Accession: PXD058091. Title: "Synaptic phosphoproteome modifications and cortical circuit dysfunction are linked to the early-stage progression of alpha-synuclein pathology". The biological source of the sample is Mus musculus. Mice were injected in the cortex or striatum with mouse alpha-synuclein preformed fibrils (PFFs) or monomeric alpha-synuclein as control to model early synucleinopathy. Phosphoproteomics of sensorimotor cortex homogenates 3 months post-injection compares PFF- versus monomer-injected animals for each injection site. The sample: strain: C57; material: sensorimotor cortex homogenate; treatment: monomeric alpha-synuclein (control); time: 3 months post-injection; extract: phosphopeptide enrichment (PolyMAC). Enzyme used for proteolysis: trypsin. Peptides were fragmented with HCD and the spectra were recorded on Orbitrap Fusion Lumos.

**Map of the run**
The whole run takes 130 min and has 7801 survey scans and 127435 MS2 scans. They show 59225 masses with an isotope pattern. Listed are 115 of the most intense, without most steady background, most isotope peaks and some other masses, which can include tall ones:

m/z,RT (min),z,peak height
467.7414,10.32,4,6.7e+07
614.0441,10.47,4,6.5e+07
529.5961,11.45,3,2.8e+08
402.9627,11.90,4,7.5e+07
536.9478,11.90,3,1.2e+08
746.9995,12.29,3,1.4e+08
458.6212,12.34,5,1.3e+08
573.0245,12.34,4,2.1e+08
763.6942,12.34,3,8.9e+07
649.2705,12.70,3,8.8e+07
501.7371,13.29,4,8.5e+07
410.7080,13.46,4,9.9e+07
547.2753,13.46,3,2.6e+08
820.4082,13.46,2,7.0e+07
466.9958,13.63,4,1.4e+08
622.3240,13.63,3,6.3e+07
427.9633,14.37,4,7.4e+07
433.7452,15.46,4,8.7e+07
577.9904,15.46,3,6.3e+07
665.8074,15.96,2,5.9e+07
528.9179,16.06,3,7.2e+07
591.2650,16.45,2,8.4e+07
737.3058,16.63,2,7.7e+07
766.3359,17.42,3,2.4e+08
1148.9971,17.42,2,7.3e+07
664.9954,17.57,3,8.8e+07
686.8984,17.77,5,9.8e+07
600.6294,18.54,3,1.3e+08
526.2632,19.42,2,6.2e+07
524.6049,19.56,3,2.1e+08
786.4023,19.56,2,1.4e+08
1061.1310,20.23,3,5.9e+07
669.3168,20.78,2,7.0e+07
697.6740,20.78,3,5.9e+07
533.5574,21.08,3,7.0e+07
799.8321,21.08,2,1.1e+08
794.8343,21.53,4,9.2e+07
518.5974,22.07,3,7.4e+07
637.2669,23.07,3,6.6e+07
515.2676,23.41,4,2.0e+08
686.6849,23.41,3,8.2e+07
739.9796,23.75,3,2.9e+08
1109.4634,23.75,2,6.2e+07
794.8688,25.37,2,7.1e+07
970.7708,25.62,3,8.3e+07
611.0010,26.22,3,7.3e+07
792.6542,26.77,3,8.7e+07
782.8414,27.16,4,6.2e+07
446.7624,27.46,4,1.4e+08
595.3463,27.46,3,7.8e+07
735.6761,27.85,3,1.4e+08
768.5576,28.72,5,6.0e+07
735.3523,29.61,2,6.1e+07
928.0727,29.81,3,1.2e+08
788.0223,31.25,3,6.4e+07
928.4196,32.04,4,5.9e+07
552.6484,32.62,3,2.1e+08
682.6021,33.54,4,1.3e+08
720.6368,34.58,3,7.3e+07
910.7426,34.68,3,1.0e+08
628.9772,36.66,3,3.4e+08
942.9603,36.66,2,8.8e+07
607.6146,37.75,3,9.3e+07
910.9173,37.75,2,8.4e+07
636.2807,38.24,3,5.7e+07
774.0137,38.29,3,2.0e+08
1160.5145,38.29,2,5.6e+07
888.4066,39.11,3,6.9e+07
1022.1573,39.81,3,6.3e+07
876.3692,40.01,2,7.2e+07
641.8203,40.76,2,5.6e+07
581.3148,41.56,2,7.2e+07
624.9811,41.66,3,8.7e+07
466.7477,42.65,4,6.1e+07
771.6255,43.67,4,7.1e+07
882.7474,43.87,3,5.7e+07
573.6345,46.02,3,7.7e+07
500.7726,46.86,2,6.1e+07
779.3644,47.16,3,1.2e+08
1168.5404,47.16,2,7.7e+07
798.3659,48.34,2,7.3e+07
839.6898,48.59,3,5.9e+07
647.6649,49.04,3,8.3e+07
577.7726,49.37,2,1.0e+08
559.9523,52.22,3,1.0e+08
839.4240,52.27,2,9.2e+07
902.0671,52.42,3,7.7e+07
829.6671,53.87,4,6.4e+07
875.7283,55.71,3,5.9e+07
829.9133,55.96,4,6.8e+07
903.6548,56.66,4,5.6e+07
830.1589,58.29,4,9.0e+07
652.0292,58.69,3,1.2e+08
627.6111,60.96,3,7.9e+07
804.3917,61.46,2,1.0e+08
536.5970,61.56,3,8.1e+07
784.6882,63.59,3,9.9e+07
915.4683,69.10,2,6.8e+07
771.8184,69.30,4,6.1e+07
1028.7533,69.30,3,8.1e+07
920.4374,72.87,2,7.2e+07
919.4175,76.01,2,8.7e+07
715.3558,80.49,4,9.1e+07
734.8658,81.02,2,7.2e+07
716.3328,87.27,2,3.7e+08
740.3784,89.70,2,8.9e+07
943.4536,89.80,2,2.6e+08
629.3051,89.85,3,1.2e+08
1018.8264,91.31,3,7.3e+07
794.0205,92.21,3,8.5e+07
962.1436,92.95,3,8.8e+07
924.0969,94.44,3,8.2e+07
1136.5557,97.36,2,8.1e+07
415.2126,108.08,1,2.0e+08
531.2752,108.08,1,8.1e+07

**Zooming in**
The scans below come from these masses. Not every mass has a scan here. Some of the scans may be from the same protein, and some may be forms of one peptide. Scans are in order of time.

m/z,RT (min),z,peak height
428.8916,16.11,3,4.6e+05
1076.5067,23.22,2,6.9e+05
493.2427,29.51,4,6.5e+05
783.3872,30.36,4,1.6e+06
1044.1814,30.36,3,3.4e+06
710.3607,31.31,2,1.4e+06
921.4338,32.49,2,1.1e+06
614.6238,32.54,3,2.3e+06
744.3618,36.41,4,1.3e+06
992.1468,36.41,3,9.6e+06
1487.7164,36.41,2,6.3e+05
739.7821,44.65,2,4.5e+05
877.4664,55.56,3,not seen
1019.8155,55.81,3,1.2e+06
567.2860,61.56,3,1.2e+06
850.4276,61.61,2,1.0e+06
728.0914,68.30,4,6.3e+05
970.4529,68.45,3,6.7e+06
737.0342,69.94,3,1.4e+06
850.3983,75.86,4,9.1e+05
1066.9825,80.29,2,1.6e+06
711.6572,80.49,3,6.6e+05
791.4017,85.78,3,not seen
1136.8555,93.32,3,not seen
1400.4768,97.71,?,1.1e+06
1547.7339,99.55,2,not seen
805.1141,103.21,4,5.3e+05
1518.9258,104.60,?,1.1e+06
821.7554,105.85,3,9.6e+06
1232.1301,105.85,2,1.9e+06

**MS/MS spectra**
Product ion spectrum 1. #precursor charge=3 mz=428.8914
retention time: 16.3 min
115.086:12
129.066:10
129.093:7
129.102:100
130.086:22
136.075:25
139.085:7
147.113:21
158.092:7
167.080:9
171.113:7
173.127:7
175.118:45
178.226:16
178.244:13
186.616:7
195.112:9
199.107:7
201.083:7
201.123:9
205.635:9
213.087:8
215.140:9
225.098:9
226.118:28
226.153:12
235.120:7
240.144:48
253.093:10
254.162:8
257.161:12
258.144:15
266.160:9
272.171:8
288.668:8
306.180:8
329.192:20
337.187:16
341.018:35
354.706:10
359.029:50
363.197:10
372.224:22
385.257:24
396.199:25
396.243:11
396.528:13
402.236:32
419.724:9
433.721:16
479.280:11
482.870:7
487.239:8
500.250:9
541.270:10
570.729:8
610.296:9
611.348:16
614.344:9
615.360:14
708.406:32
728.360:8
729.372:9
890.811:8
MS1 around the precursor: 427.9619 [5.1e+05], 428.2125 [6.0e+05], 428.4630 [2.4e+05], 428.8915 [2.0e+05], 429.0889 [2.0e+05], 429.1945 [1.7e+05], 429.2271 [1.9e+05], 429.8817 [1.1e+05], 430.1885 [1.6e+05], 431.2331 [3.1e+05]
Identified fragments: 240.144 (b4-H3PO4++) | 175.118 (y1+) | 708.406 (y6+) | 385.257 (y3+) | 611.348 (y5+) | 479.280 (b4-H3PO4+) | 354.706 (y6++) | 205.635 (b3++) | 306.180 (y5++) | 288.668 (b5-H3PO4++) | 254.162 (b2+) | 158.092 (y1-NH3+)
Call: RPRS(ph)PPEPLR
Confidence: high

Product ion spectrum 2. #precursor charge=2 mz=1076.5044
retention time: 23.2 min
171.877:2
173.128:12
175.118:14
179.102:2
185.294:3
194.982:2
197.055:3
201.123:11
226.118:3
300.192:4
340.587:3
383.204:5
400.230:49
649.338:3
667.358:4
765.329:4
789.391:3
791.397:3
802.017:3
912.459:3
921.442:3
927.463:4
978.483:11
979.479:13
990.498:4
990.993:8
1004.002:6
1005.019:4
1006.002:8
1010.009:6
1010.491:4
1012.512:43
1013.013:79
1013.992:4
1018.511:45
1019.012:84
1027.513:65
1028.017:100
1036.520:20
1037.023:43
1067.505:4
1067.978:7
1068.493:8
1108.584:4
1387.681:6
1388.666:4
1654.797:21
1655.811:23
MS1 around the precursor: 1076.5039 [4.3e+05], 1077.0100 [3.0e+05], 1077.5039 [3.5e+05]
Identified fragments: 1028.017 (parent-H3PO4++ 13C) | 1027.513 (parent-H3PO4++) | 400.230 (y3+) | 1655.811 (b18-H3PO4+ 13C) | 1654.797 (b18-H3PO4+) | 175.118 (y1+) | 173.128 (a2+) | 201.123 (b2+) | 1067.978 (parent-NH3++) | 1387.681 (b15+) | 383.204 (y3-NH3+) | 1108.584 (y10-H3PO4+) | 667.358 (y6-H3PO4+) | 765.329 (y6+) | 1067.505 (parent-H2O++) | 300.192 (b3+) | 927.463 (y19-H3PO4++) | 921.442 (y7+)
Call: TVVSSGSAAGEGEVRPST(ph)PQR
Confidence: moderate
Runners-up: TVVSSGSAAGEGEVRPS(ph)TPQR, very low
Positional isomers that this scan does not fully resolve.

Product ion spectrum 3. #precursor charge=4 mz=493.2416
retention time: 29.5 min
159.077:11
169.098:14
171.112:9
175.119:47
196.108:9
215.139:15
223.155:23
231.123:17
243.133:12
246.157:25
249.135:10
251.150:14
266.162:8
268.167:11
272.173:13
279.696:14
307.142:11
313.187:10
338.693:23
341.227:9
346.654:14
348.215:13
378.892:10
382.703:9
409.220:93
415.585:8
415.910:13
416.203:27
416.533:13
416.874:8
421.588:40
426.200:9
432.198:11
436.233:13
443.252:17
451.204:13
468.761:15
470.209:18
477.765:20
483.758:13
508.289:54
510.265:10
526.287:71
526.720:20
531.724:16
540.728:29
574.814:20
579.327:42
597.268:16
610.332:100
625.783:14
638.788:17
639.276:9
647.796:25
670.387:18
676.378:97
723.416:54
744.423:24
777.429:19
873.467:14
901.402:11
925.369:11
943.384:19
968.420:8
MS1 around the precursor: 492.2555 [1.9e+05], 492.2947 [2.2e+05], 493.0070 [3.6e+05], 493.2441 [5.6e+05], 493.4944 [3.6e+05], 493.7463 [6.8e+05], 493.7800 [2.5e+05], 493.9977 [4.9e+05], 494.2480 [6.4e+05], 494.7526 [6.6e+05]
Identified fragments: 676.378 (y6+) | 409.220 (y3+) | 508.289 (y4+) | 175.119 (y1+) | 579.327 (y5+) | 540.728 (b9++) | 246.157 (y2+) | 647.796 (b11++) | 338.693 (y6++) | 223.155 (int HL-CO) | 777.429 (y7+) | 943.384 (b8+) | 638.788 (b11-H2O++) | 597.268 (b10++) | 531.724 (b9-H2O++) | 215.139 (int LT) | 169.098 (int PA) | 251.150 (int HL) | 268.167 (int PAV) | 159.077 (int AS) | 432.198 (b11+++) | 249.135 (b2-NH3+) | 639.276 (b11-NH3++) | 171.112 (int AV) | 266.162 (b2+)
Call: KHNNC(cam)MASHLTPAVYAR
Confidence: very high

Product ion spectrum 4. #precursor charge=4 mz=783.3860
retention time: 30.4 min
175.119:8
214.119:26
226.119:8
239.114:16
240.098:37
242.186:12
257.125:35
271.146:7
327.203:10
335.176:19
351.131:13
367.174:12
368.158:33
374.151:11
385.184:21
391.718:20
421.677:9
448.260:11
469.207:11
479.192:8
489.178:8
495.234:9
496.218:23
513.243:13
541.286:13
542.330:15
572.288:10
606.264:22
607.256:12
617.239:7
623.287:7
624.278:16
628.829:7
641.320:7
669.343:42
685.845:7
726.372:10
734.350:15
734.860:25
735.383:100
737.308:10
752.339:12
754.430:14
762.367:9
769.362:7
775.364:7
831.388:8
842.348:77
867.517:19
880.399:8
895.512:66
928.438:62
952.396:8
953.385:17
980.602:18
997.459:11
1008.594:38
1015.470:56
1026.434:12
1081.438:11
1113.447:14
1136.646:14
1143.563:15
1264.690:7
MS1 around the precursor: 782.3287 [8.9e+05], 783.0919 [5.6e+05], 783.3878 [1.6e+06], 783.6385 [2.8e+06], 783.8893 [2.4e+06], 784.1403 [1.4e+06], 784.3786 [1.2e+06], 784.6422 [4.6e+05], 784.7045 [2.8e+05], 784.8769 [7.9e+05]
Identified fragments: 842.348 (y7+) | 895.512 (b7+) | 669.343 (b5+) | 1008.594 (b8+) | 606.264 (int PQQN(deam)H) | 385.184 (int QQQ) | 391.718 (b6++) | 335.176 (b5++) | 867.517 (a7+) | 980.602 (a8+) | 953.385 (y8-NH3+) | 1136.646 (b9+) | 513.243 (int QQQQ) | 541.286 (b4+) | 374.151 (y3+) | 469.207 (int PQQN(deam)) | 1081.438 (y9-NH3+) | 448.260 (b7++) | 737.308 (int PQQN(deam)HM) | 421.677 (y7++) | 952.396 (y8-H2O+) | 489.178 (y4+) | 617.239 (y5+) | 271.146 (b4++)
Call: RQQQQLLIQQQQQQQQQQPQQN(deam)HMS
Confidence: high

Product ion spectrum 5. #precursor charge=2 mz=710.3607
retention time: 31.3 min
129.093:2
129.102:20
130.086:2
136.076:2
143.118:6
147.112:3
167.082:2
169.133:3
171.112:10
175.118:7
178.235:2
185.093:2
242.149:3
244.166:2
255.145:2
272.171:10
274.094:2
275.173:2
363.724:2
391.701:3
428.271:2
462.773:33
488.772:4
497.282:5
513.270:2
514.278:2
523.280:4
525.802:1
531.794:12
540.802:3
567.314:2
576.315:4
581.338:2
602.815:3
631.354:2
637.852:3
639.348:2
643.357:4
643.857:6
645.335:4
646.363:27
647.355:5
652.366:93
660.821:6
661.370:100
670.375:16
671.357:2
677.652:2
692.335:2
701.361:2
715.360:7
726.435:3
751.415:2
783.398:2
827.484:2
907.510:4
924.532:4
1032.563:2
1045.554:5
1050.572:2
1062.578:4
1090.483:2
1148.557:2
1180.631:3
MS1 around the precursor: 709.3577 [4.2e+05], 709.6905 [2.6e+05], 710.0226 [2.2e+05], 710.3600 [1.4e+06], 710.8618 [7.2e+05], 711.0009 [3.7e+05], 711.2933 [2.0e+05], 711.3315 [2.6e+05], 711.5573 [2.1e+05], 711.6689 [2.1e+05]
Identified fragments: 661.370 (parent-H3PO4++) | 462.773 (y9++) | 272.171 (y2+) | 171.112 (b2+) | 175.118 (y1+) | 143.118 (a2+) | 497.282 (y10-H3PO4++) | 576.315 (y12-H3PO4++) | 907.510 (y9-NH3+) | 924.532 (y9+) | 726.435 (y7+) | 242.149 (b3+) | 540.802 (y11-H3PO4++) | 1050.572 (b12-H3PO4+) | 428.271 (y3+) | 363.724 (y7++) | 827.484 (y8+) | 255.145 (y2-NH3+)
Call: GLASS(ph)PTGGALRPR
Confidence: very high

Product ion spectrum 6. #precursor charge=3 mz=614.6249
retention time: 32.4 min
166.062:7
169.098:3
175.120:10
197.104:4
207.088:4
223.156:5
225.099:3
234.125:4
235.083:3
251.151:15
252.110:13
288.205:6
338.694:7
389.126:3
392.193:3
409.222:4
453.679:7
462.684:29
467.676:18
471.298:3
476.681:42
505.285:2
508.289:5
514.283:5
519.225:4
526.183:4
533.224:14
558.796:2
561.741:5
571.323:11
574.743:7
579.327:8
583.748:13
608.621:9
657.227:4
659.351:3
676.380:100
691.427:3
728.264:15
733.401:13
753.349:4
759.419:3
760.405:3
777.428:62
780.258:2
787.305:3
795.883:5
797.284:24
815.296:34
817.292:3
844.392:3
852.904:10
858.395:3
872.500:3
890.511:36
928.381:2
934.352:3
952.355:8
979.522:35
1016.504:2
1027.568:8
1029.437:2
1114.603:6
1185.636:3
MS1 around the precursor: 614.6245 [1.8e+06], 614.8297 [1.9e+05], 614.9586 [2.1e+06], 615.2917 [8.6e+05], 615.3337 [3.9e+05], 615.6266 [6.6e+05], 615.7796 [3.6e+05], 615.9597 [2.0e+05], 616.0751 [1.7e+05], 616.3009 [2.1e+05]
Against scan 3, the neutral mass is about 128.08 Da lighter. Shared peaks include scan 3's y1+, y3+, y4+, y5+, y6+, y6++ and y7+. Shifted by that mass, divided by the ion's charge: scan 3's b8+ to 815.296 (b7+ here), b9++ to 476.681 (b8++ here), b10++ to 533.224 (b9++ here), b11++ to 583.748 (b10++ here).
Identified fragments: 676.380 (y6+) | 777.428 (y7+) | 476.681 (b8++) | 890.511 (y8+) | 815.296 (b7+) | 797.284 (b7-H2O+) | 467.676 (b8-H2O++) | 251.151 (int HL) | 728.264 (b6+) | 533.224 (b9++) | 252.110 (b2+) | 583.748 (b10++) | 175.120 (y1+) | 852.904 (y15++) | 608.621 (parent-H2O+++) | 952.355 (b8+) | 1027.568 (y9+) | 579.327 (y5+) | 338.694 (y6++) | 574.743 (b10-H2O++) | 1114.603 (y10+) | 795.883 (y14++) | 223.156 (int HL-CO) | 508.289 (y4+) | 207.088 (int SH-H2O) | 526.183 (b4+) | 657.227 (b5+) | 409.222 (y3+) | 197.104 (int SH-CO) | 872.500 (y8-H2O+) | 787.305 (a7+) | 392.193 (y3-NH3+) | 1185.636 (y11+) | 760.405 (y7-NH3+) | 659.351 (y6-NH3+) | 934.352 (b8-H2O+) | 235.083 (b2-NH3+) | 844.392 (y15-NH3++) | 225.099 (int SH) | 389.126 (int NNC(cam)) | 169.098 (int PA) | 759.419 (y7-H2O+) | 505.285 (y9-H2O++)
Call: HNNC(cam)MASHLTPAVYAR
Confidence: very high

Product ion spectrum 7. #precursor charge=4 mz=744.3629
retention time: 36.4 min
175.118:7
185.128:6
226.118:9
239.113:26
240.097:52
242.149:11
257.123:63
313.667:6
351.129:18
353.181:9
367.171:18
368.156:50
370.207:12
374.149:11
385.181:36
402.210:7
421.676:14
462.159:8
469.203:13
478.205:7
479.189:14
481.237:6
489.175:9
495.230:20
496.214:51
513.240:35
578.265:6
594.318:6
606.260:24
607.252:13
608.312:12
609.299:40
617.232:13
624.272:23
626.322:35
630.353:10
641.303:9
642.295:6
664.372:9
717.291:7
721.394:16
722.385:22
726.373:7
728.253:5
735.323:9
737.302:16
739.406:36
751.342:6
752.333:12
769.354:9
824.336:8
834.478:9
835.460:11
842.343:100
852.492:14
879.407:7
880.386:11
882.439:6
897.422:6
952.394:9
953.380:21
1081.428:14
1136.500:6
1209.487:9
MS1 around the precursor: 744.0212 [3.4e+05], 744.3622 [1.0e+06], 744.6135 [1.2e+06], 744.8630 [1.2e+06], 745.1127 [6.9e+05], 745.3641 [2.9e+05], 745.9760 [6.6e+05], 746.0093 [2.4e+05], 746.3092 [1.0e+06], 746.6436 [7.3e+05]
Relative to scan 4, this peptide measures about 156.09 Da lighter. Recurring here: scan 4's y3+, y4+, y5+, y7+ and y7++. Moved by the same mass: that scan's b5+ to 513.240 (b4+ here), b7+ to 739.406 (b6+ here), b8+ to 852.492 (b7+ here).
Identified fragments: 842.343 (y7+) | 257.123 (b2+) | 240.097 (b2-NH3+) | 496.214 (b4-NH3+) | 368.156 (b3-NH3+) | 609.299 (b5-NH3+) | 385.181 (b3+) | 739.406 (b6+) | 513.240 (b4+) | 626.322 (b5+) | 239.113 (b2-H2O+) | 606.260 (int PQQN(deam)H) | 722.385 (b6-NH3+) | 953.380 (y8-NH3+) | 495.230 (b4-H2O+) | 367.171 (b3-H2O+) | 737.302 (int PQQN(deam)HM) | 721.394 (b6-H2O+) | 421.676 (y7++) | 852.492 (b7+) | 1081.428 (y9-NH3+) | 617.232 (y5+) | 469.203 (int PQQN(deam)) | 370.207 (int QQL) | 608.312 (b5-H2O+) | 242.149 (int QL) | 835.460 (b7-NH3+) | 374.149 (y3+) | 834.478 (b7-H2O+) | 489.175 (y4+) | 1209.487 (y10-NH3+) | 226.118 (int QP) | 952.394 (y8-H2O+) | 824.336 (y7-H2O+)
Call: QQQQLLIQQQQQQQQQQPQQN(deam)HMS
Confidence: high

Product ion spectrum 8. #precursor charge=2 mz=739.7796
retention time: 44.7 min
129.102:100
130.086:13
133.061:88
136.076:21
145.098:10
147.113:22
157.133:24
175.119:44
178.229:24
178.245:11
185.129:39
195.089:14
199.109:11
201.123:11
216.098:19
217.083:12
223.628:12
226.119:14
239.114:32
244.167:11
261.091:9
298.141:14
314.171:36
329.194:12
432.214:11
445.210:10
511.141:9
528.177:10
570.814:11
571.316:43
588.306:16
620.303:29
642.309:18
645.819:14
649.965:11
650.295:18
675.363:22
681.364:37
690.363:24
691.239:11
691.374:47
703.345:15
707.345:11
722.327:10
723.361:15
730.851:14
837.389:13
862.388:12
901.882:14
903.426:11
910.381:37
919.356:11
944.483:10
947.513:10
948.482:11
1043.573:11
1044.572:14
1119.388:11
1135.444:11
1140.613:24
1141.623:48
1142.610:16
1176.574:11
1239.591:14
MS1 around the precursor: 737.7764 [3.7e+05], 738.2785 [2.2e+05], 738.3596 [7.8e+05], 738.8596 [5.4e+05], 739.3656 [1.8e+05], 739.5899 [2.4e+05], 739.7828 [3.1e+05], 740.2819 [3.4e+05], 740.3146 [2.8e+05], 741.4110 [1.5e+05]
Identified fragments: 133.061 (y1+) | 185.129 (b2+) | 314.171 (b3+) | 157.133 (a2+) | 136.076 (imm Y) | 1135.444 (b11-H3PO4+) | 722.327 (b7+) | 445.210 (b4+) | 528.177 (y4+) | 511.141 (y4-NH3+)
Call: LAEMYGGNDS(ph)DLN
Confidence: very high

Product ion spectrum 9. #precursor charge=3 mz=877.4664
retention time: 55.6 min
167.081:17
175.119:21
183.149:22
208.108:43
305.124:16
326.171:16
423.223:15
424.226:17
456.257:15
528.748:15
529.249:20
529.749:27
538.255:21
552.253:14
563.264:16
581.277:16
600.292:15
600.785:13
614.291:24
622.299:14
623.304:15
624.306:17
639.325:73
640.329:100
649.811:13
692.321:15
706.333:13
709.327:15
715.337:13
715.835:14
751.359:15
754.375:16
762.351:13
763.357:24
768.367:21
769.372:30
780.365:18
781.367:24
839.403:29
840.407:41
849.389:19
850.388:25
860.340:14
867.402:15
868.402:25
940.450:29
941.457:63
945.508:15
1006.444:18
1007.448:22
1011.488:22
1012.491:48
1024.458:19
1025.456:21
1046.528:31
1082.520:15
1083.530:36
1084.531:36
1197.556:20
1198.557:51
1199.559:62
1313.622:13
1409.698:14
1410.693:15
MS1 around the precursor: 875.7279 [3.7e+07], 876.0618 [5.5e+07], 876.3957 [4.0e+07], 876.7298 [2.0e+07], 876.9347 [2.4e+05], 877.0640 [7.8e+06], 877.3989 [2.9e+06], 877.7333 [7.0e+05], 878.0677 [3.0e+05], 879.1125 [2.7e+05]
Identified fragments: 850.388 (b7-H2O+ 13C) | 868.402 (b7+ 13C) | 1007.448 (b9-H2O+) | 175.119 (y1+) | 1025.456 (b9+) | 849.389 (b7-H2O+) | 867.402 (b7+) | 706.333 (b13++)
Call: TANHWWAASGVETRSLLKLYGIR as its M+1 isotope
Confidence: very low
Runners-up: FLLNSVLYQEYSDVASARELRR as its M+1 isotope, very low; TAN(deam)HWWAASGVETRSLLKLYGIR, very low

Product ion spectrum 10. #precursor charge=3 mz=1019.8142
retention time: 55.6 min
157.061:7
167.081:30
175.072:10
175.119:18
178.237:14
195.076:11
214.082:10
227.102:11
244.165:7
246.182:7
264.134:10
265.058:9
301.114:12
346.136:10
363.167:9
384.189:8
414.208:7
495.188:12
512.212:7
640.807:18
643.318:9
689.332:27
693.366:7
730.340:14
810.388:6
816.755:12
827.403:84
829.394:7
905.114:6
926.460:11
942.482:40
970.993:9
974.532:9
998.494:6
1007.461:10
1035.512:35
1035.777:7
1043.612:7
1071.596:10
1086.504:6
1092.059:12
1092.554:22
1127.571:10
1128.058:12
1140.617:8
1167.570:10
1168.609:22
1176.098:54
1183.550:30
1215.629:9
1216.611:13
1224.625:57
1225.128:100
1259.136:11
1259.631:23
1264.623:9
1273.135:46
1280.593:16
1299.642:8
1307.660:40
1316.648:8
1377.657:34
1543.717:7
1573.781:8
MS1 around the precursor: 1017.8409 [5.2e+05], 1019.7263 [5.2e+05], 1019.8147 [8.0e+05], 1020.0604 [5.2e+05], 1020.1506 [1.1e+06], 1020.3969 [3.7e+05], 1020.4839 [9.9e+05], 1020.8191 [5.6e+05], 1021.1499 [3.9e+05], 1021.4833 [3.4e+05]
Identified fragments: 1225.128 (y25++ 13C) | 827.403 (y9+) | 1224.625 (y25++) | 1176.098 (y24++) | 942.482 (y19++) | 1307.660 (y27-H3PO4++) | 1035.512 (y21++) | 1377.657 (y14+) | 1183.550 (y12+) | 689.332 (y14++) | 1259.631 (y26-H3PO4++ 13C) | 1092.554 (y22++ 13C) | 640.807 (y13++) | 175.119 (y1+) | 1280.593 (y13+) | 730.340 (y8+) | 1092.059 (y22++) | 926.460 (y10+) | 1259.136 (y26-H3PO4++) | 227.102 (int PE) | 346.136 (b4+) | 1127.571 (y23++) | 214.082 (b3-H2O+) | 175.072 (b2+) | 265.058 (int PS(ph)) | 643.318 (y7+) | 1215.629 (y25-H2O++) | 1573.781 (y16+) | 384.189 (y3-NH3+) | 157.061 (b2-H2O+) | 512.212 (b6-H3PO4+) | 414.208 (y9++) | 1086.504 (y11+) | 998.494 (y20-NH3++)
Call: SSGNPS(ph)PPALGEGPRPVPPPC(cam)VPSGGGAPER
Confidence: very high

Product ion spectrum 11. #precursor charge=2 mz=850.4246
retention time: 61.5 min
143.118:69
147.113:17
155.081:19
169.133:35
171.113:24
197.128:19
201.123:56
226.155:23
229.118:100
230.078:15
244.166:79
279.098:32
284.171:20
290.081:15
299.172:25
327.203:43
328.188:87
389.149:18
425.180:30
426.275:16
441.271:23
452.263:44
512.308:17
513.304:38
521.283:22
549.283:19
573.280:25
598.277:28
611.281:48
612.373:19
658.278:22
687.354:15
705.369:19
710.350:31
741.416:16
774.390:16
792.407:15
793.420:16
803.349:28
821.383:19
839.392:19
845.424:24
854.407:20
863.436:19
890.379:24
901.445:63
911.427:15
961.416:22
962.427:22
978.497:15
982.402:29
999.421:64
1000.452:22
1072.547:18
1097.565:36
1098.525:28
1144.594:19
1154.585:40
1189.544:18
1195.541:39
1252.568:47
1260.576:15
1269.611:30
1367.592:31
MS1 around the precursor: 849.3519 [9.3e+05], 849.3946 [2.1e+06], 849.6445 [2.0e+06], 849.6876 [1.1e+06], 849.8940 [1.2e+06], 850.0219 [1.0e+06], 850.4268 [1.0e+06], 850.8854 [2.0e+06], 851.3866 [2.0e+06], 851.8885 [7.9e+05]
Identified fragments: 229.118 (b2+) | 328.188 (b3+) | 201.123 (a2+) | 452.263 (y4+) | 803.349 (y7+) | 299.172 (int LAN) | 890.379 (y8+) | 441.271 (b4+) | 521.283 (y5-H3PO4+) | 962.427 (y9+ 13C) | 961.416 (y9+) | 284.171 (y2+) | 705.369 (y7-H3PO4+) | 863.436 (y9-H3PO4+) | 512.308 (b5+) | 147.113 (y1+) | 792.407 (y8-H3PO4+)
Call: DLVLANLASPSS(ph)PAHK
Confidence: high

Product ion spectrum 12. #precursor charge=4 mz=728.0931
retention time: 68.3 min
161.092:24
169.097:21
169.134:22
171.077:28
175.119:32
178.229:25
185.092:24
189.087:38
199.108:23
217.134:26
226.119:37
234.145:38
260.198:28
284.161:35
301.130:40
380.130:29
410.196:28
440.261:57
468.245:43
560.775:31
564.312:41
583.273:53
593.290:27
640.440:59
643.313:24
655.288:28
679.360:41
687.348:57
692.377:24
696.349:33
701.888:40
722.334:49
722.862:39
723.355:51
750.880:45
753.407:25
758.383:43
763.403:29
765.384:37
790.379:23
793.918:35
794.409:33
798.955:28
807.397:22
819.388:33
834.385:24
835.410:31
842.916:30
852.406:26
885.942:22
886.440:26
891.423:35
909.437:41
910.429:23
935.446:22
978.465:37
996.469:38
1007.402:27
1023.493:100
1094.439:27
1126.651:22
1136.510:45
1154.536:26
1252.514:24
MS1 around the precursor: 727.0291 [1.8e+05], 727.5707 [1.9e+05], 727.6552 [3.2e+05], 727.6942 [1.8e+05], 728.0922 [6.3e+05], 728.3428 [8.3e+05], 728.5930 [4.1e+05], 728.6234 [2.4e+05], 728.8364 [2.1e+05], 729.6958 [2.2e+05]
Identified fragments: 1023.493 (b9+) | 687.348 (b13++) | 583.273 (y5+) | 468.245 (y4+) | 758.383 (b15++) | 909.437 (y9-H3PO4+) | 722.862 (b14++) | 189.087 (b2+) | 234.145 (y2+) | 996.469 (y10-H3PO4+) | 226.119 (int PQ) | 765.384 (y7-H3PO4+) | 284.161 (b3-H2O+) | 696.349 (y6+) | 560.775 (b10++) | 763.403 (b7+) | 171.077 (b2-H2O+) | 1007.402 (y9+) | 593.290 (int PQHVM) | 1094.439 (y10+) | 1154.536 (y12-H3PO4+) | 852.406 (y8-H3PO4+) | 1252.514 (y12+) | 161.092 (a2+)
Call: TSLPQHVMEPPVGAAAAGTSGSS(ph)LDSFSK
Confidence: moderate
Runners-up: TSLPQHVMEPPVGAAAAGTSGS(ph)SLDSFSK, very low
Positional isomers that this scan does not fully resolve.

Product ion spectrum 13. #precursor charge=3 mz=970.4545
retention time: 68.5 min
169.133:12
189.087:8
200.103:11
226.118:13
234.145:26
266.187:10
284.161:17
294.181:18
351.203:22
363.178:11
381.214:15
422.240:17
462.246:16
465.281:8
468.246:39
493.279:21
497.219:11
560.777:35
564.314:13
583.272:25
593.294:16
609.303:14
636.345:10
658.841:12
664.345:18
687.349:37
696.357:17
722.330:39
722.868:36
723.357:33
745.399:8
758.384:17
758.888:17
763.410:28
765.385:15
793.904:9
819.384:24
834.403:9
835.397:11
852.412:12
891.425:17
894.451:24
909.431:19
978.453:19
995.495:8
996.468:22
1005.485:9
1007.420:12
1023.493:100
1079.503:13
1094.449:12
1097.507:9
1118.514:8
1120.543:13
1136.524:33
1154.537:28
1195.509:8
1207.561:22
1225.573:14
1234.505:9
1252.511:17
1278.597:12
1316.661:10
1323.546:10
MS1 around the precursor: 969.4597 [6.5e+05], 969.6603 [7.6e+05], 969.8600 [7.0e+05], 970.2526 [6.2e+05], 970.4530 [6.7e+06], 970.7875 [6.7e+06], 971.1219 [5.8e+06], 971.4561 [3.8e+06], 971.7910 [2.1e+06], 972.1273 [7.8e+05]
Identified fragments: 1023.493 (b9+) | 722.330 (int PQHVME) | 468.246 (y4+) | 687.349 (b13++) | 722.868 (b14++) | 560.777 (b10++) | 763.410 (b7+) | 1154.537 (y12-H3PO4+) | 234.145 (y2+) | 583.272 (y5+) | 894.451 (b8+) | 996.468 (y10-H3PO4+) | 351.203 (int PPVG) | 493.279 (int PPVGAA) | 909.431 (y9-H3PO4+) | 294.181 (int PPV) | 664.345 (b6+) | 758.888 (b15++ 13C) | 1252.511 (y12+) | 422.240 (int PPVGA) | 758.384 (b15++) | 284.161 (b3-H2O+) | 696.357 (y6+) | 462.246 (int PQHV) | 765.385 (y7-H3PO4+) | 381.214 (y3+) | 1225.573 (y13-H3PO4+) | 609.303 (b11++) | 1120.543 (b10+) | 226.118 (int PQ) | 1094.449 (y10+) | 658.841 (b12++) | 852.412 (y8-H3PO4+) | 497.219 (int HVME) | 363.178 (int PQH) | 200.103 (int GAA) | 1316.661 (b12+) | 1323.546 (y13+) | 636.345 (a6+) | 1005.485 (b9-H2O+) | 1097.507 (y11-H3PO4+) | 793.904 (b16++) | 1234.505 (y12-H2O+) | 995.495 (a9+) | 745.399 (b7-H2O+) | 189.087 (b2+)
Call: TSLPQHVMEPPVGAAAAGTSGSS(ph)LDSFSK
Confidence: moderate
Runners-up: TSLPQHVMEPPVGAAAAGTSGS(ph)SLDSFSK, very low
Positional isomers that this scan does not fully resolve.

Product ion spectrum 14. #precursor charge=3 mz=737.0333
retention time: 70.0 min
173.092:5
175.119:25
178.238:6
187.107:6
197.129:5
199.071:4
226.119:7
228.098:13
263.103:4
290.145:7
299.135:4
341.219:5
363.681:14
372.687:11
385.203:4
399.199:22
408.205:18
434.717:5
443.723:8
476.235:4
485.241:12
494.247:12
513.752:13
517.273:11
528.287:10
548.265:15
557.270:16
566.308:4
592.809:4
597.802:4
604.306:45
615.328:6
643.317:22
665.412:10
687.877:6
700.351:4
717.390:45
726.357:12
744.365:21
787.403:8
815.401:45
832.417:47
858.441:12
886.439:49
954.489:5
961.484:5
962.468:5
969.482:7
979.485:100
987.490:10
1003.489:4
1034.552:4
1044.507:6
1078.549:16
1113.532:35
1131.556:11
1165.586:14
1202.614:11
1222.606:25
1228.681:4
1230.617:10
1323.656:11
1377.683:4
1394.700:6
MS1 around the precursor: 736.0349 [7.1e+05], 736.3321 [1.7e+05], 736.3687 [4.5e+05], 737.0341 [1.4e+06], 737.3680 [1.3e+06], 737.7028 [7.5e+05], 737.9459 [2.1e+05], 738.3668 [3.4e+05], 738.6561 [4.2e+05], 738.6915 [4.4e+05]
Identified fragments: 979.485 (y8+) | 886.439 (b10+) | 832.417 (y7+) | 604.306 (y5+) | 717.390 (y6+) | 815.401 (b9+) | 1113.532 (b13-H2O+) | 1222.606 (y11+) | 175.119 (y1+) | 643.317 (b7+) | 399.199 (b9-H2O++) | 744.365 (b8+) | 408.205 (b9++) | 1078.549 (y9+) | 557.270 (b13-H2O++) | 1165.586 (y10+) | 363.681 (b8-H2O++) | 513.752 (b12-H2O++) | 494.247 (b11++) | 858.441 (a10+) | 485.241 (b11-H2O++) | 726.357 (b8-H2O+) | 1323.656 (y12+) | 517.273 (y4+) | 1202.614 (a14+) | 372.687 (b8++) | 1230.617 (b14+) | 987.490 (b11+) | 528.287 (b6+) | 443.723 (b10++) | 787.403 (a9+) | 290.145 (y2+) | 969.482 (b11-H2O+) | 1044.507 (b12+) | 187.107 (int SV) | 1394.700 (y13+) | 962.468 (y8-NH3+) | 173.092 (int TA) | 961.484 (y8-H2O+) | 434.717 (b10-H2O++) | 263.103 (int FD) | 1377.683 (b15+)
Call: RGTGGVDTAATGSVFDISNLDR
Confidence: very high

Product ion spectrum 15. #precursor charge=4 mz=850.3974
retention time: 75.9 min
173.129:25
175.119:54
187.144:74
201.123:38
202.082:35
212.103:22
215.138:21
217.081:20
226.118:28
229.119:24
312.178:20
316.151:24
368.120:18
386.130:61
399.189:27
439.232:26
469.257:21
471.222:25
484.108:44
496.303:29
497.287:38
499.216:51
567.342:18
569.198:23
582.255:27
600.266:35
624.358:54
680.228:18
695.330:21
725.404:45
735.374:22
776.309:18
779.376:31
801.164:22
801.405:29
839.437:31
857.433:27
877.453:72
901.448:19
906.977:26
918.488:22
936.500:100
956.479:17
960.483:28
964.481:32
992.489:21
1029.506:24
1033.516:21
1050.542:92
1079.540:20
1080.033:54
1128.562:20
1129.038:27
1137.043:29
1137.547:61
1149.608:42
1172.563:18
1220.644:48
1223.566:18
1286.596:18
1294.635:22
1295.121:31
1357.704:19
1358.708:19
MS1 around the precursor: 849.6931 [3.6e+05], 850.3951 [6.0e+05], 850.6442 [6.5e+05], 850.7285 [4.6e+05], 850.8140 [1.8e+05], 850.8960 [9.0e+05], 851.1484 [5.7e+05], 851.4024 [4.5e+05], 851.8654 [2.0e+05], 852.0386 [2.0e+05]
Identified fragments: 936.500 (y9+) | 1050.542 (y10+) | 187.144 (int IT-CO) | 1137.547 (y21++ 13C) | 386.130 (b4-H3PO4+) | 624.358 (y6+) | 175.119 (y1+) | 499.216 (b5-H3PO4+) | 1220.644 (y12+) | 725.404 (y7+) | 484.108 (b4+) | 1149.608 (y11+) | 201.123 (int IS) | 600.266 (b6-H3PO4+) | 202.082 (b2+) | 964.481 (y18++) | 839.437 (y8+) | 496.303 (y4+) | 1137.043 (y21++) | 857.433 (y16++) | 906.977 (y17++) | 173.129 (int IS-CO) | 229.119 (int DI) | 316.151 (int ISD) | 918.488 (y9-H2O+) | 1294.635 (y24++) | 212.103 (int NP) | 215.138 (int IT) | 1033.516 (y10-NH3+) | 1079.540 (y20++) | 217.081 (int DT) | 312.178 (y2+) | 1358.708 (y13+ 13C) | 1357.704 (y13+) | 567.342 (y5+) | 680.228 (b6-H2O+)
Call: SNS(ph)DITISDIDTEDVLDQHAVNPNTGAALHR
Confidence: high

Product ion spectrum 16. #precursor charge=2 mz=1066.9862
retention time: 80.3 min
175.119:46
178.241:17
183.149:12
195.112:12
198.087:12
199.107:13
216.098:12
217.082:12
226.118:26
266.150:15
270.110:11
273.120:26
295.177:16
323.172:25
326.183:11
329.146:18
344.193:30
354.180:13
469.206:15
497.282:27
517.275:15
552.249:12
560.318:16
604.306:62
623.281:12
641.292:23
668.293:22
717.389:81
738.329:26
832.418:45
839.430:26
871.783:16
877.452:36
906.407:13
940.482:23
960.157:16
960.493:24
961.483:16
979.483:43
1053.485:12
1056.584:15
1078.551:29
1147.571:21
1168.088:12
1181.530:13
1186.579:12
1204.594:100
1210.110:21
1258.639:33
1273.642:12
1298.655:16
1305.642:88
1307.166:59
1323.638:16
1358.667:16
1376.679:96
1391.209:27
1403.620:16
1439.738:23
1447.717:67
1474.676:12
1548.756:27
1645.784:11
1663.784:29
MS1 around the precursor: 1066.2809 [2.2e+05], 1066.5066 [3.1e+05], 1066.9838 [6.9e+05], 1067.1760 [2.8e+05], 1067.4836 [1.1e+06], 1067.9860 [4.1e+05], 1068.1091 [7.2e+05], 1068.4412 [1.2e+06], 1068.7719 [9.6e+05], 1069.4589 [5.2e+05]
Relative to scan 14, the neutral mass is about 76.12 Da lighter. Recurring here: that scan's y1+, y4+, y5+, y6+, y7+, y8+ and y9+.
Identified fragments: 1204.594 (y11-H3PO4+) | 1376.679 (y13-H3PO4+) | 1305.642 (y12-H3PO4+) | 717.389 (y6+) | 1447.717 (y14-H3PO4+) | 604.306 (y5+) | 175.119 (y1+) | 832.418 (y7+) | 979.483 (y8+) | 1078.551 (y9+) | 1663.784 (y16-H3PO4+) | 1548.756 (y15-H3PO4+) | 273.120 (b4+) | 641.292 (b8-H2O+) | 1147.571 (y10-H3PO4+) | 329.146 (int GGVD) | 1403.620 (y12+) | 961.483 (y8-H2O+) | 517.275 (y4+) | 469.206 (b6-H2O+) | 354.180 (b5-H2O+) | 216.098 (b3+) | 217.082 (int DT) | 198.087 (b3-H2O+) | 623.281 (y10++)
Call: GTGGVDTAATGS(ph)VFDISNLDR
Confidence: very high

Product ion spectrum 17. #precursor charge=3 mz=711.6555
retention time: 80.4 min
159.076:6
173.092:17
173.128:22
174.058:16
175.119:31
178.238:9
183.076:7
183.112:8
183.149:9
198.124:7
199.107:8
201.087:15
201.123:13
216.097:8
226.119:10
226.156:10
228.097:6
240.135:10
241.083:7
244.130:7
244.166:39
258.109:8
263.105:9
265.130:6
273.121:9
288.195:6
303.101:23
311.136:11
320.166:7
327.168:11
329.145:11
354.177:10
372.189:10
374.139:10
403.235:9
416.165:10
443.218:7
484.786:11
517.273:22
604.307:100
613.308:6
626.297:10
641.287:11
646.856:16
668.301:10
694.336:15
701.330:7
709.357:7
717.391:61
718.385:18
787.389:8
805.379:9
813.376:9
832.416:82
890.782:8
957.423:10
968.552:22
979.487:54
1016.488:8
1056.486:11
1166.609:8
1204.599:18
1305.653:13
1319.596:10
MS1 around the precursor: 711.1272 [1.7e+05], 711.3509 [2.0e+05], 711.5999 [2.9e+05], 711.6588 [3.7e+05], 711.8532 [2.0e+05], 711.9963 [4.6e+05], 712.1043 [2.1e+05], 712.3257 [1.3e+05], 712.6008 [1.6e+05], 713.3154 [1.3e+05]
Same neutral mass as scan 16, at another charge and at about the same time. The peaks in common include scan 16's b3+, b4+, y1+, y4+, y5+, y6+, y7+ and y8+.
Identified fragments: 604.307 (y5+) | 832.416 (y7+) | 717.391 (y6+) | 979.487 (y8+) | 175.119 (y1+) | 173.128 (int IS-CO) | 517.273 (y4+) | 1204.599 (y11-H3PO4+) | 173.092 (int TA) | 1305.653 (y12-H3PO4+) | 201.123 (int IS) | 1056.486 (b13-H3PO4+) | 329.145 (int GGVD) | 641.287 (b8-H2O+) | 226.119 (int TAA-H2O) | 957.423 (b12-H3PO4+) | 372.189 (b5+) | 354.177 (b5-H2O+) | 403.235 (y3+) | 273.121 (b4+) | 813.376 (b10-H2O+) | 263.105 (int FD) | 183.112 (int IS-H2O) | 216.097 (b3+) | 244.130 (int TAA) | 159.076 (b2+)
Call: GTGGVDTAATGS(ph)VFDISNLDR
Confidence: high
Runners-up: GTGGVDTAAT(ph)GSVFDISNLDR, very low
Positional isomers that this scan does not fully resolve.

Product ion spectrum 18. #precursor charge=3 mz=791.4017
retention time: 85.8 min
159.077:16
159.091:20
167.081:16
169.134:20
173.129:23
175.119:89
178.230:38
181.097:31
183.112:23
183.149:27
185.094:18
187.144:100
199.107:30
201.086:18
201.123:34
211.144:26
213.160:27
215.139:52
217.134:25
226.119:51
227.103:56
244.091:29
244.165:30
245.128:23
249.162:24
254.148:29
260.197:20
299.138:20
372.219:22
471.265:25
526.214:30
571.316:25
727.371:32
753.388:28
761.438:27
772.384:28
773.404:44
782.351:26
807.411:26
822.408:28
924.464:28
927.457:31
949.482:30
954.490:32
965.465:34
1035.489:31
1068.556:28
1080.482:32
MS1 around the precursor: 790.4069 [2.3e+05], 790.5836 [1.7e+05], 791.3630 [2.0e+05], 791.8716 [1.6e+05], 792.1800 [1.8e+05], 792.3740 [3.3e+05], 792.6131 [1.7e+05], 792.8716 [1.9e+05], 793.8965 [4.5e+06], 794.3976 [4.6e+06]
Identified fragments: none
Call: no peptide assigned

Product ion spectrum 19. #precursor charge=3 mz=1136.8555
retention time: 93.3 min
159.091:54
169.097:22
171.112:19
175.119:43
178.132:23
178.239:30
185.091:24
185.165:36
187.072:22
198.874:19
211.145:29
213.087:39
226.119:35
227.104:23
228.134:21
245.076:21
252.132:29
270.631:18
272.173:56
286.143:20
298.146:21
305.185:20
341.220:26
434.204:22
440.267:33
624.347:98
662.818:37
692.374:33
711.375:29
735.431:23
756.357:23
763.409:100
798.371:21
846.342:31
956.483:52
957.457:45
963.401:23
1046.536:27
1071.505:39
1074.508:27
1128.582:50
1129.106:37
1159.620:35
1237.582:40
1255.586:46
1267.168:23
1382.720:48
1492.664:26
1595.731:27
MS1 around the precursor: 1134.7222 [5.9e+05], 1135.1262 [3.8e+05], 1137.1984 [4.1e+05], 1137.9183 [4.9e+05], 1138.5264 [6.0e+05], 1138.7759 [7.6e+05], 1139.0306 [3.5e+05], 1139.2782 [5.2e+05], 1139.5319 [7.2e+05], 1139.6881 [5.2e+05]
Identified fragments: 763.409 (b7+) | 624.347 (y6+) | 272.173 (y2+) | 159.091 (imm W) | 956.483 (y10+) | 1255.586 (y13+) | 175.119 (y1+) | 1237.582 (y13-H2O+) | 1071.505 (y11+) | 213.087 (int PD) | 662.818 (y14-H3PO4++) | 1159.620 (b10+) | 692.374 (b6+) | 440.267 (y4+) | 846.342 (y17++) | 711.375 (y7+) | 1046.536 (b9+) | 185.091 (int PS) | 187.072 (int DA) | 169.097 (int AP)
Call: LLEQAHAPWLWDAWGPDS(ph)PSDSSASPSPAPR
Confidence: high
Runners-up: LLEQAHAPWLWDAWGPDSPS(ph)DSSASPSPAPR, very low
Positional isomers that this scan does not fully resolve.

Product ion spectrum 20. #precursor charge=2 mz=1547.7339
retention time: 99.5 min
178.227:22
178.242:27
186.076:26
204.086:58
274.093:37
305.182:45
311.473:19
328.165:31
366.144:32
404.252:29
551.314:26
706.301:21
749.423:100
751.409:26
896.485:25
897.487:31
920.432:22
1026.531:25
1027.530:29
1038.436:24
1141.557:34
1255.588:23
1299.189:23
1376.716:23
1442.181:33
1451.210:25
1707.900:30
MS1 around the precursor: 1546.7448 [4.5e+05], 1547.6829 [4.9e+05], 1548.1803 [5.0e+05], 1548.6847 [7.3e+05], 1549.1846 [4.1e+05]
Identified fragments: 1141.557 (b9+) | 1027.530 (y8+ 13C) | 1026.531 (y8+) | 1255.588 (b10+) | 920.432 (y14++)
Call: DGPLFRY(ph)VLNFLRTS(ph)ELT(ph)LPLDFK
Confidence: very low
Runners-up: DGPLFRY(ph)VLNFLRT(ph)SELT(ph)LPLDFK, very low; DGPLFRY(ph)VLNFLRT(ph)S(ph)ELTLPLDFK, very low
Positional isomers that this scan does not fully resolve.

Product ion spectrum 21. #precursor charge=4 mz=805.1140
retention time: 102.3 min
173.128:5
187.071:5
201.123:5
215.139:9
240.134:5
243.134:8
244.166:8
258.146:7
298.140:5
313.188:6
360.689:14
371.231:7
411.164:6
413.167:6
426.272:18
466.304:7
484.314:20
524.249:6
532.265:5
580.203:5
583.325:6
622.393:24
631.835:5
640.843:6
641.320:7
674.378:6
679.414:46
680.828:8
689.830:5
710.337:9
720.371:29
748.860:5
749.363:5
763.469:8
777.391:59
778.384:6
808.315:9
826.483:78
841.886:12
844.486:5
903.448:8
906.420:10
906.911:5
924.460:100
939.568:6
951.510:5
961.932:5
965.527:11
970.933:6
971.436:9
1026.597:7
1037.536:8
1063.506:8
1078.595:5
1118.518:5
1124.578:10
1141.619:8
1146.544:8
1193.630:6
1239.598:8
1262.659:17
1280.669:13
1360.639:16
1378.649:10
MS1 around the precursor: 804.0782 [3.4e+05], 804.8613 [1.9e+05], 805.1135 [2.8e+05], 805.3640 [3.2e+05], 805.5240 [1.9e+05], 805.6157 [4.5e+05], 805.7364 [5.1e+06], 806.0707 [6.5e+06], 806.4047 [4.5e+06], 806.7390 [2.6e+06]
Identified fragments: 777.391 (y7+) | 841.886 (y15++) | 906.420 (y8+) | 971.436 (y17++ 13C) | 1146.544 (b10+) | 903.448 (b7+) | 371.231 (y3-H2O+) | 258.146 (y2-H2O+) | 641.320 (b5+) | 970.933 (y17++) | 749.363 (y13++ 13C) | 748.860 (y13++) | 961.932 (y17-H2O++)
Call: AFVHWYVGEGMEEGEFSEAREDMAALEK
Confidence: high

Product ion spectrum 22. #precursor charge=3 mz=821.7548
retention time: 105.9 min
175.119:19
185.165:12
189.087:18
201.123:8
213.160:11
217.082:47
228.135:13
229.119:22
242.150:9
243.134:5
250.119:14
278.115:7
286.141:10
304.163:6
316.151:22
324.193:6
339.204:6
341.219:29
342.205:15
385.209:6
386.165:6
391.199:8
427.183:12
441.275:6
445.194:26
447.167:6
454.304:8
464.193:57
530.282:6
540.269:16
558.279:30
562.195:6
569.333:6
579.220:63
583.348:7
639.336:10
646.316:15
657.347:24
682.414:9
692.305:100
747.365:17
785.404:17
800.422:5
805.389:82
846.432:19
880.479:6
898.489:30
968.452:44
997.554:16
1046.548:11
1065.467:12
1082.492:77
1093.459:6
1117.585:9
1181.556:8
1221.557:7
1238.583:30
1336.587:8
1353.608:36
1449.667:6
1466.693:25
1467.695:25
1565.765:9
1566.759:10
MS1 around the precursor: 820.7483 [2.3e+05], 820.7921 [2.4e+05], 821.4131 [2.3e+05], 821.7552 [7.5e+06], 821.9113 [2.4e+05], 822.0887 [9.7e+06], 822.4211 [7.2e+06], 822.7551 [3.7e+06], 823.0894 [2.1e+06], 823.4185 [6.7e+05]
Identified fragments: 692.305 (y5+) | 805.389 (y6+) | 1082.492 (y8+) | 579.220 (y4+) | 464.193 (y3+) | 217.082 (b2+) | 968.452 (y7+) | 1353.608 (y11+) | 1238.583 (y10+) | 898.489 (b8+) | 558.279 (b5+) | 341.219 (int LVQ) | 445.194 (b4+) | 1467.695 (y12+ 13C) | 1466.693 (y12+) | 657.347 (b6+) | 229.119 (int EV) | 316.151 (b3+) | 175.119 (y1+) | 189.087 (a2+) | 785.404 (b7+) | 540.269 (b5-H2O+) | 997.554 (b9+) | 342.205 (int VEL) | 250.119 (int NY-CO) | 228.135 (int VQ) | 427.183 (b4-H2O+) | 1065.467 (y8-NH3+) | 185.165 (int LV-CO) | 213.160 (int LV) | 1566.759 (y13+ 13C) | 286.141 (int IDG) | 639.336 (b6-H2O+) | 242.150 (int QL) | 1565.765 (y13+) | 201.123 (int EV-CO) | 391.199 (int NYL) | 454.304 (int LVQL) | 1181.556 (y9+) | 1336.587 (y11-NH3+) | 278.115 (int NY) | 1221.557 (y10-NH3+) | 1449.667 (y12-NH3+) | 880.479 (b8-H2O+) | 304.163 (y2+) | 447.167 (y3-NH3+) | 324.193 (int VEL-H2O) | 530.282 (a5+) | 385.209 (int VIDG) | 562.195 (y4-NH3+) | 243.134 (int EL)
Call: SEVELVQLVIDGVNYLIDC(cam)ER
Confidence: very high
Probably co-isolated: QAADMILLDDNFASIVTGVEEGR (3+), giving 386.165 (b4+) | 646.316 (y6+) | 747.365 (y7+) | 846.432 (y8+) | 1046.548 (y10+) | 1117.585 (y11+)

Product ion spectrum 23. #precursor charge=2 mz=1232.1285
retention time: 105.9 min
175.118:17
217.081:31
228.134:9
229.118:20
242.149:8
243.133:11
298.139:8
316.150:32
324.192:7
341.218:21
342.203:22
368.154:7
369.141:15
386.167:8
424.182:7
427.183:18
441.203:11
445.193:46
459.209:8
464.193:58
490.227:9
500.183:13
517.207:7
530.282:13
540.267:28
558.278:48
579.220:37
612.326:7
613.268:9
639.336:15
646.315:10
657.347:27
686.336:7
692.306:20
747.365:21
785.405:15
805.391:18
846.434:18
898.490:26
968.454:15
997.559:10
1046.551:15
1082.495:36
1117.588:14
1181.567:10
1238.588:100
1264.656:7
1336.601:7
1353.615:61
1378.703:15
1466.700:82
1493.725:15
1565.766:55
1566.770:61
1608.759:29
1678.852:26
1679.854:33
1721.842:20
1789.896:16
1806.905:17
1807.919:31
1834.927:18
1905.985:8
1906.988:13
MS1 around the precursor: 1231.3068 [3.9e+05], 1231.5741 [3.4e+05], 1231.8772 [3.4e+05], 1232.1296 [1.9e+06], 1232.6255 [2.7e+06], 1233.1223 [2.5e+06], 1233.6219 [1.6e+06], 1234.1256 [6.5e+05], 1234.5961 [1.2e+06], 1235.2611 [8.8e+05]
The same neutral mass as scan 22, in a different charge state and at about the same time. Recurring here: scan 22's y6+, y7+, y8+, y9+, y10+, y11+, y12+ and y13+.
Identified fragments: 1238.588 (y10+) | 1466.700 (y12+) | 1566.770 (y13+ 13C) | 1353.615 (y11+) | 464.193 (y3+) | 1565.766 (y13+) | 558.278 (b5+) | 445.193 (b4+) | 579.220 (y4+) | 1082.495 (y8+) | 1679.854 (y14+ 13C) | 316.150 (b3+) | 1807.919 (y15+ 13C) | 217.081 (b2+) | 540.267 (b5-H2O+) | 657.347 (b6+) | 1678.852 (y14+) | 898.490 (b8+) | 342.203 (int VEL) | 341.218 (int LVQ) | 692.306 (y5+) | 229.118 (int EV) | 427.183 (b4-H2O+) | 805.391 (y6+) | 175.118 (y1+) | 1806.905 (y15+) | 1789.896 (y15-NH3+) | 785.405 (b7+) | 968.454 (y7+) | 639.336 (b6-H2O+) | 1906.988 (y16+ 13C) | 530.282 (a5+) | 243.133 (int EL) | 1181.567 (y9+) | 997.559 (b9+) | 228.134 (int VQ) | 242.149 (int QL) | 298.139 (b3-H2O+) | 1905.985 (y16+) | 324.192 (int VEL-H2O)
Call: SEVELVQLVIDGVNYLIDC(cam)ER
Confidence: very high
Probably co-isolated: QAADMILLDDNFASIVTGVEEGR (2+), giving 386.167 (b4+) | 490.227 (y4+) | 517.207 (b5+) | 646.315 (y6+) | 747.365 (y7+) | 846.434 (y8+) | 1046.551 (y10+) | 1117.588 (y11+) | 1264.656 (y12+) | 1378.703 (y13+) | 1493.725 (y14+) | 1608.759 (y15+) | 1721.842 (y16+) | 1834.927 (y17+)

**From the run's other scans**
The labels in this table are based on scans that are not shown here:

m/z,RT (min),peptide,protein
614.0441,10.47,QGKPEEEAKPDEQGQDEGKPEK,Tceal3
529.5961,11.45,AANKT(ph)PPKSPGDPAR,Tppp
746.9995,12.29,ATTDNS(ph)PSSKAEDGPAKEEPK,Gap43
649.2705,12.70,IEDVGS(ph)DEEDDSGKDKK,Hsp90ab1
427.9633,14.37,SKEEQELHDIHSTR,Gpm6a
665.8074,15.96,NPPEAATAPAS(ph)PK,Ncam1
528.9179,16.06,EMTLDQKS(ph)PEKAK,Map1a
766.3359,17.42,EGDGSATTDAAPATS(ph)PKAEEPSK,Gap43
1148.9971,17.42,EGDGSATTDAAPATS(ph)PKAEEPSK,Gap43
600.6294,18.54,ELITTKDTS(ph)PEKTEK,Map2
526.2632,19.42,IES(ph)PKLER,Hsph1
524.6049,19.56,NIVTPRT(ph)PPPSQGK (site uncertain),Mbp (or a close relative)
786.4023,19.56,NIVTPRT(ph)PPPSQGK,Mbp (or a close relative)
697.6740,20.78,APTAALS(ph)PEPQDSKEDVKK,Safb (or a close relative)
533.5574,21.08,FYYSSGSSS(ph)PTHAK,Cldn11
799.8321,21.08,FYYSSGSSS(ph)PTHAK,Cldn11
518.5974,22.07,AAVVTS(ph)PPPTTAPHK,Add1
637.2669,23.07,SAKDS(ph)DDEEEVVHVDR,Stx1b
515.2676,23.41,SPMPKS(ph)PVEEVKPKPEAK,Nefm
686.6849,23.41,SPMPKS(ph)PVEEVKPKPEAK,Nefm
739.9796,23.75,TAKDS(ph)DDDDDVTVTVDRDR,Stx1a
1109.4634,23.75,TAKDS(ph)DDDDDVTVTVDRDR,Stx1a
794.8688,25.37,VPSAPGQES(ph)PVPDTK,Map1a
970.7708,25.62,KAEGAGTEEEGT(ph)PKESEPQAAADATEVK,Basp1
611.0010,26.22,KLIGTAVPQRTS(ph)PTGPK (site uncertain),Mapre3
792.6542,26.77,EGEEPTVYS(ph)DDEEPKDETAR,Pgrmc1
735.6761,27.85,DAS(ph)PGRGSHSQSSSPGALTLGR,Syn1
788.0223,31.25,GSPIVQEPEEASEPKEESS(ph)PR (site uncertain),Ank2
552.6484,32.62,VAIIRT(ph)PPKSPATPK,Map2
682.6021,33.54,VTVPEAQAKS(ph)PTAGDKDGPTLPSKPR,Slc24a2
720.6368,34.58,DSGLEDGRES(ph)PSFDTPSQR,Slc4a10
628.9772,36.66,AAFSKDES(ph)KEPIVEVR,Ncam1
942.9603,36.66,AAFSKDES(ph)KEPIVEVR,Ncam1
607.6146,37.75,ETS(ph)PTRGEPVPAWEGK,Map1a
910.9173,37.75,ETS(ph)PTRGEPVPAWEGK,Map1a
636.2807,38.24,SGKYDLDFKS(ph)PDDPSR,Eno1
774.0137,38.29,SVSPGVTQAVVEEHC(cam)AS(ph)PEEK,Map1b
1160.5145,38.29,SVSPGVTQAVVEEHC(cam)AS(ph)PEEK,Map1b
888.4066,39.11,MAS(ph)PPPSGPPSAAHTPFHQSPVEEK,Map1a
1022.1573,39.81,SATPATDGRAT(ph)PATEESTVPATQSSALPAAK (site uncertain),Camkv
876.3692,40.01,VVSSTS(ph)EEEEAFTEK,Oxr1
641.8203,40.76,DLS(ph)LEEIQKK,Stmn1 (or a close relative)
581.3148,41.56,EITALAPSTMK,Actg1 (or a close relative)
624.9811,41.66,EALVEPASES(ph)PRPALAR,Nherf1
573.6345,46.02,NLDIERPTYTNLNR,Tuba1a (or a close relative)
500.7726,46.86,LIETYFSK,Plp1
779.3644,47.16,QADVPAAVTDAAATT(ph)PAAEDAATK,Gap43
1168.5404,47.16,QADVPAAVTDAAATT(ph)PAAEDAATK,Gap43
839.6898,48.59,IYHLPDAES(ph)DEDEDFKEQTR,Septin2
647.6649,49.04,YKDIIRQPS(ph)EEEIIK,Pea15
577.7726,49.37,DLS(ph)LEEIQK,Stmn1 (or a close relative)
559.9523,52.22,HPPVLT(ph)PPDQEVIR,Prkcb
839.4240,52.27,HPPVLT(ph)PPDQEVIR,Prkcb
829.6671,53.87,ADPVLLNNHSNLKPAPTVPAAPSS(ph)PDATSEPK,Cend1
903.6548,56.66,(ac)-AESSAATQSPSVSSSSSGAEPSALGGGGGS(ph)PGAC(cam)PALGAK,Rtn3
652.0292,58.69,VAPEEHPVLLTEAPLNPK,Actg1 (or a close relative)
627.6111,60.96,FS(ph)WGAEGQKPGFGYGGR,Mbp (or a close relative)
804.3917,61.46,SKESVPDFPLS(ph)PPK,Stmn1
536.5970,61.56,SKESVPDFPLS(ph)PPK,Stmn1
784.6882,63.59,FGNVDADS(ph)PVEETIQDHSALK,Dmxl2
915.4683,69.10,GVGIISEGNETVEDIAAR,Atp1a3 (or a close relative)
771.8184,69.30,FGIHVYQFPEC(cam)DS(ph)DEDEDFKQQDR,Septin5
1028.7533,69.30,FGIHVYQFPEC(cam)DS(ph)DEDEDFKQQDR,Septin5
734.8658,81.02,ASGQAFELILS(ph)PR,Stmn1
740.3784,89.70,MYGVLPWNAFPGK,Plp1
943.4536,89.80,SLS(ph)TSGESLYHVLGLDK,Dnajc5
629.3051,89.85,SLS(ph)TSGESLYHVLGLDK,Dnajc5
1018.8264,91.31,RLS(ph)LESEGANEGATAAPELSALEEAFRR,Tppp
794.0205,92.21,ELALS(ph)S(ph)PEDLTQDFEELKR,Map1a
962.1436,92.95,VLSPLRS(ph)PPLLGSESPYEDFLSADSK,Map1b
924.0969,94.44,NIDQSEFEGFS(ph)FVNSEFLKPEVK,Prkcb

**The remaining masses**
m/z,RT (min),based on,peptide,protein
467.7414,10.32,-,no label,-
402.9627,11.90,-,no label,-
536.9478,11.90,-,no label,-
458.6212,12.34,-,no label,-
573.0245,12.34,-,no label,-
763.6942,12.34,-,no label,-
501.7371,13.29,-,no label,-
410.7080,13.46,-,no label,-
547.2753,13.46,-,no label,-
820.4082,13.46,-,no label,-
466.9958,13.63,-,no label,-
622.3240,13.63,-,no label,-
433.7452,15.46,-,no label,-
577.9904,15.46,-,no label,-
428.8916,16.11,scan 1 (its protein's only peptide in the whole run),RPRS(ph)PPEPLR,Tmem200b (rests on one peptide)
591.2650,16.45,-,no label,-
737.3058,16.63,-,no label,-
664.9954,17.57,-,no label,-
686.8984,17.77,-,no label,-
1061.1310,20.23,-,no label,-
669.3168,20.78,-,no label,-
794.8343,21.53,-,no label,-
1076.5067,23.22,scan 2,TVVSSGSAAGEGEVRPST(ph)PQR (site uncertain),Xkr4
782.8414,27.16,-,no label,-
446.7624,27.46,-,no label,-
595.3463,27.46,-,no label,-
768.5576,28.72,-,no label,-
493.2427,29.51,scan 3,KHNNC(cam)MASHLTPAVYAR,Ckmt1
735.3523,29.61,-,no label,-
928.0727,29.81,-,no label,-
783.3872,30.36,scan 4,RQQQQLLIQQQQQQQQQQPQQN(deam)HMS,Lin7a
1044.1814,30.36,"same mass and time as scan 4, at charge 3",RQQQQLLIQQQQQQQQQQPQQN(deam)HMS,Lin7a
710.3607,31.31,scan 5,GLASS(ph)PTGGALRPR,Prrt3
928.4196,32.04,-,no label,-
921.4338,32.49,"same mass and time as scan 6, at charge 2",HNNC(cam)MASHLTPAVYAR,Ckmt1
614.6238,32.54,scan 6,HNNC(cam)MASHLTPAVYAR,Ckmt1
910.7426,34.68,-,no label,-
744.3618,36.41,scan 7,QQQQLLIQQQQQQQQQQPQQN(deam)HMS,Lin7a
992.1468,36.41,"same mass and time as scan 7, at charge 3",QQQQLLIQQQQQQQQQQPQQN(deam)HMS,Lin7a
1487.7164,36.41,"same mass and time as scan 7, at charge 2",QQQQLLIQQQQQQQQQQPQQN(deam)HMS,Lin7a
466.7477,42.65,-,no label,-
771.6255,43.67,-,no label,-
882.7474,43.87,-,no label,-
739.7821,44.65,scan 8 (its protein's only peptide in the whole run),LAEMYGGNDS(ph)DLN,Cdh9 (rests on one peptide)
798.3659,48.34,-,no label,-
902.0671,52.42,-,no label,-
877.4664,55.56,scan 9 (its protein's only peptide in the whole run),TANHWWAASGVETRSLLKLYGIR as its M+1 isotope (only a guess),"P2rx6, if the peptide is right (rests on one peptide)"
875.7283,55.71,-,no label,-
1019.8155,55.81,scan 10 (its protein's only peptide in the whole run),SSGNPS(ph)PPALGEGPRPVPPPC(cam)VPSGGGAPER,Ttc9 (rests on one peptide)
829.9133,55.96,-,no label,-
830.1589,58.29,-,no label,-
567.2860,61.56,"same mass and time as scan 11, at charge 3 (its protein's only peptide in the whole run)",DLVLANLASPSS(ph)PAHK,Terf2 (rests on one peptide)
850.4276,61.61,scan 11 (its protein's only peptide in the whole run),DLVLANLASPSS(ph)PAHK,Terf2 (rests on one peptide)
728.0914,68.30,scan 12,TSLPQHVMEPPVGAAAAGTSGSS(ph)LDSFSK (site uncertain),Prrt3
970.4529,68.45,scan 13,TSLPQHVMEPPVGAAAAGTSGSS(ph)LDSFSK (site uncertain),Prrt3
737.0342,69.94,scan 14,RGTGGVDTAATGSVFDISNLDR,Ckmt1
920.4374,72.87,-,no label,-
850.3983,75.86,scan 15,SNS(ph)DITISDIDTEDVLDQHAVNPNTGAALHR,Sipa1l2
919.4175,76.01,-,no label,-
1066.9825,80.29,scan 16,GTGGVDTAATGS(ph)VFDISNLDR,Ckmt1
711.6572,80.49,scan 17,GTGGVDTAATGS(ph)VFDISNLDR (site uncertain),Ckmt1
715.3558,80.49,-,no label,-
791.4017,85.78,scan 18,no label,-
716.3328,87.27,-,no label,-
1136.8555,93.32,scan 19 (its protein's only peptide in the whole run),LLEQAHAPWLWDAWGPDS(ph)PSDSSASPSPAPR (site uncertain),Ccsap (rests on one peptide)
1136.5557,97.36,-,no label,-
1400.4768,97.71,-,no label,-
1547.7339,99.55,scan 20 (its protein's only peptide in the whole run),DGPLFRY(ph)VLNFLRTS(ph)ELT(ph)LPLDFK (only a guess),"Kctd6, if the peptide is right (rests on one peptide)"
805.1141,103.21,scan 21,AFVHWYVGEGMEEGEFSEAREDMAALEK,Tuba1a (or a close relative)
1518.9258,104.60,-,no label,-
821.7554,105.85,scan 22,SEVELVQLVIDGVNYLIDC(cam)ER,Ckmt1
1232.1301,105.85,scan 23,SEVELVQLVIDGVNYLIDC(cam)ER,Ckmt1
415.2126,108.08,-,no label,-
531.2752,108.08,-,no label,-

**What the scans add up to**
- Scans 3, 6, 14, 16, 17, 22 and 23: 5 peptides of Creatine kinase U-type, mitochondrial (Ckmt1, P30275). These scans cover residues 59-75, 354-375 and 379-399 of its 418 residues.
- Scans 4 and 7: 2 peptides of Protein lin-7 homolog A (Lin7a, Q8JZS0). These scans cover residues 209-233 of its 233 residues.
- Scans 5, 12 and 13: 2 peptides of Proline-rich transmembrane protein 3 (Prrt3, Q6PE13). These scans cover residues 829-842 and 873-901 of its 971 residues.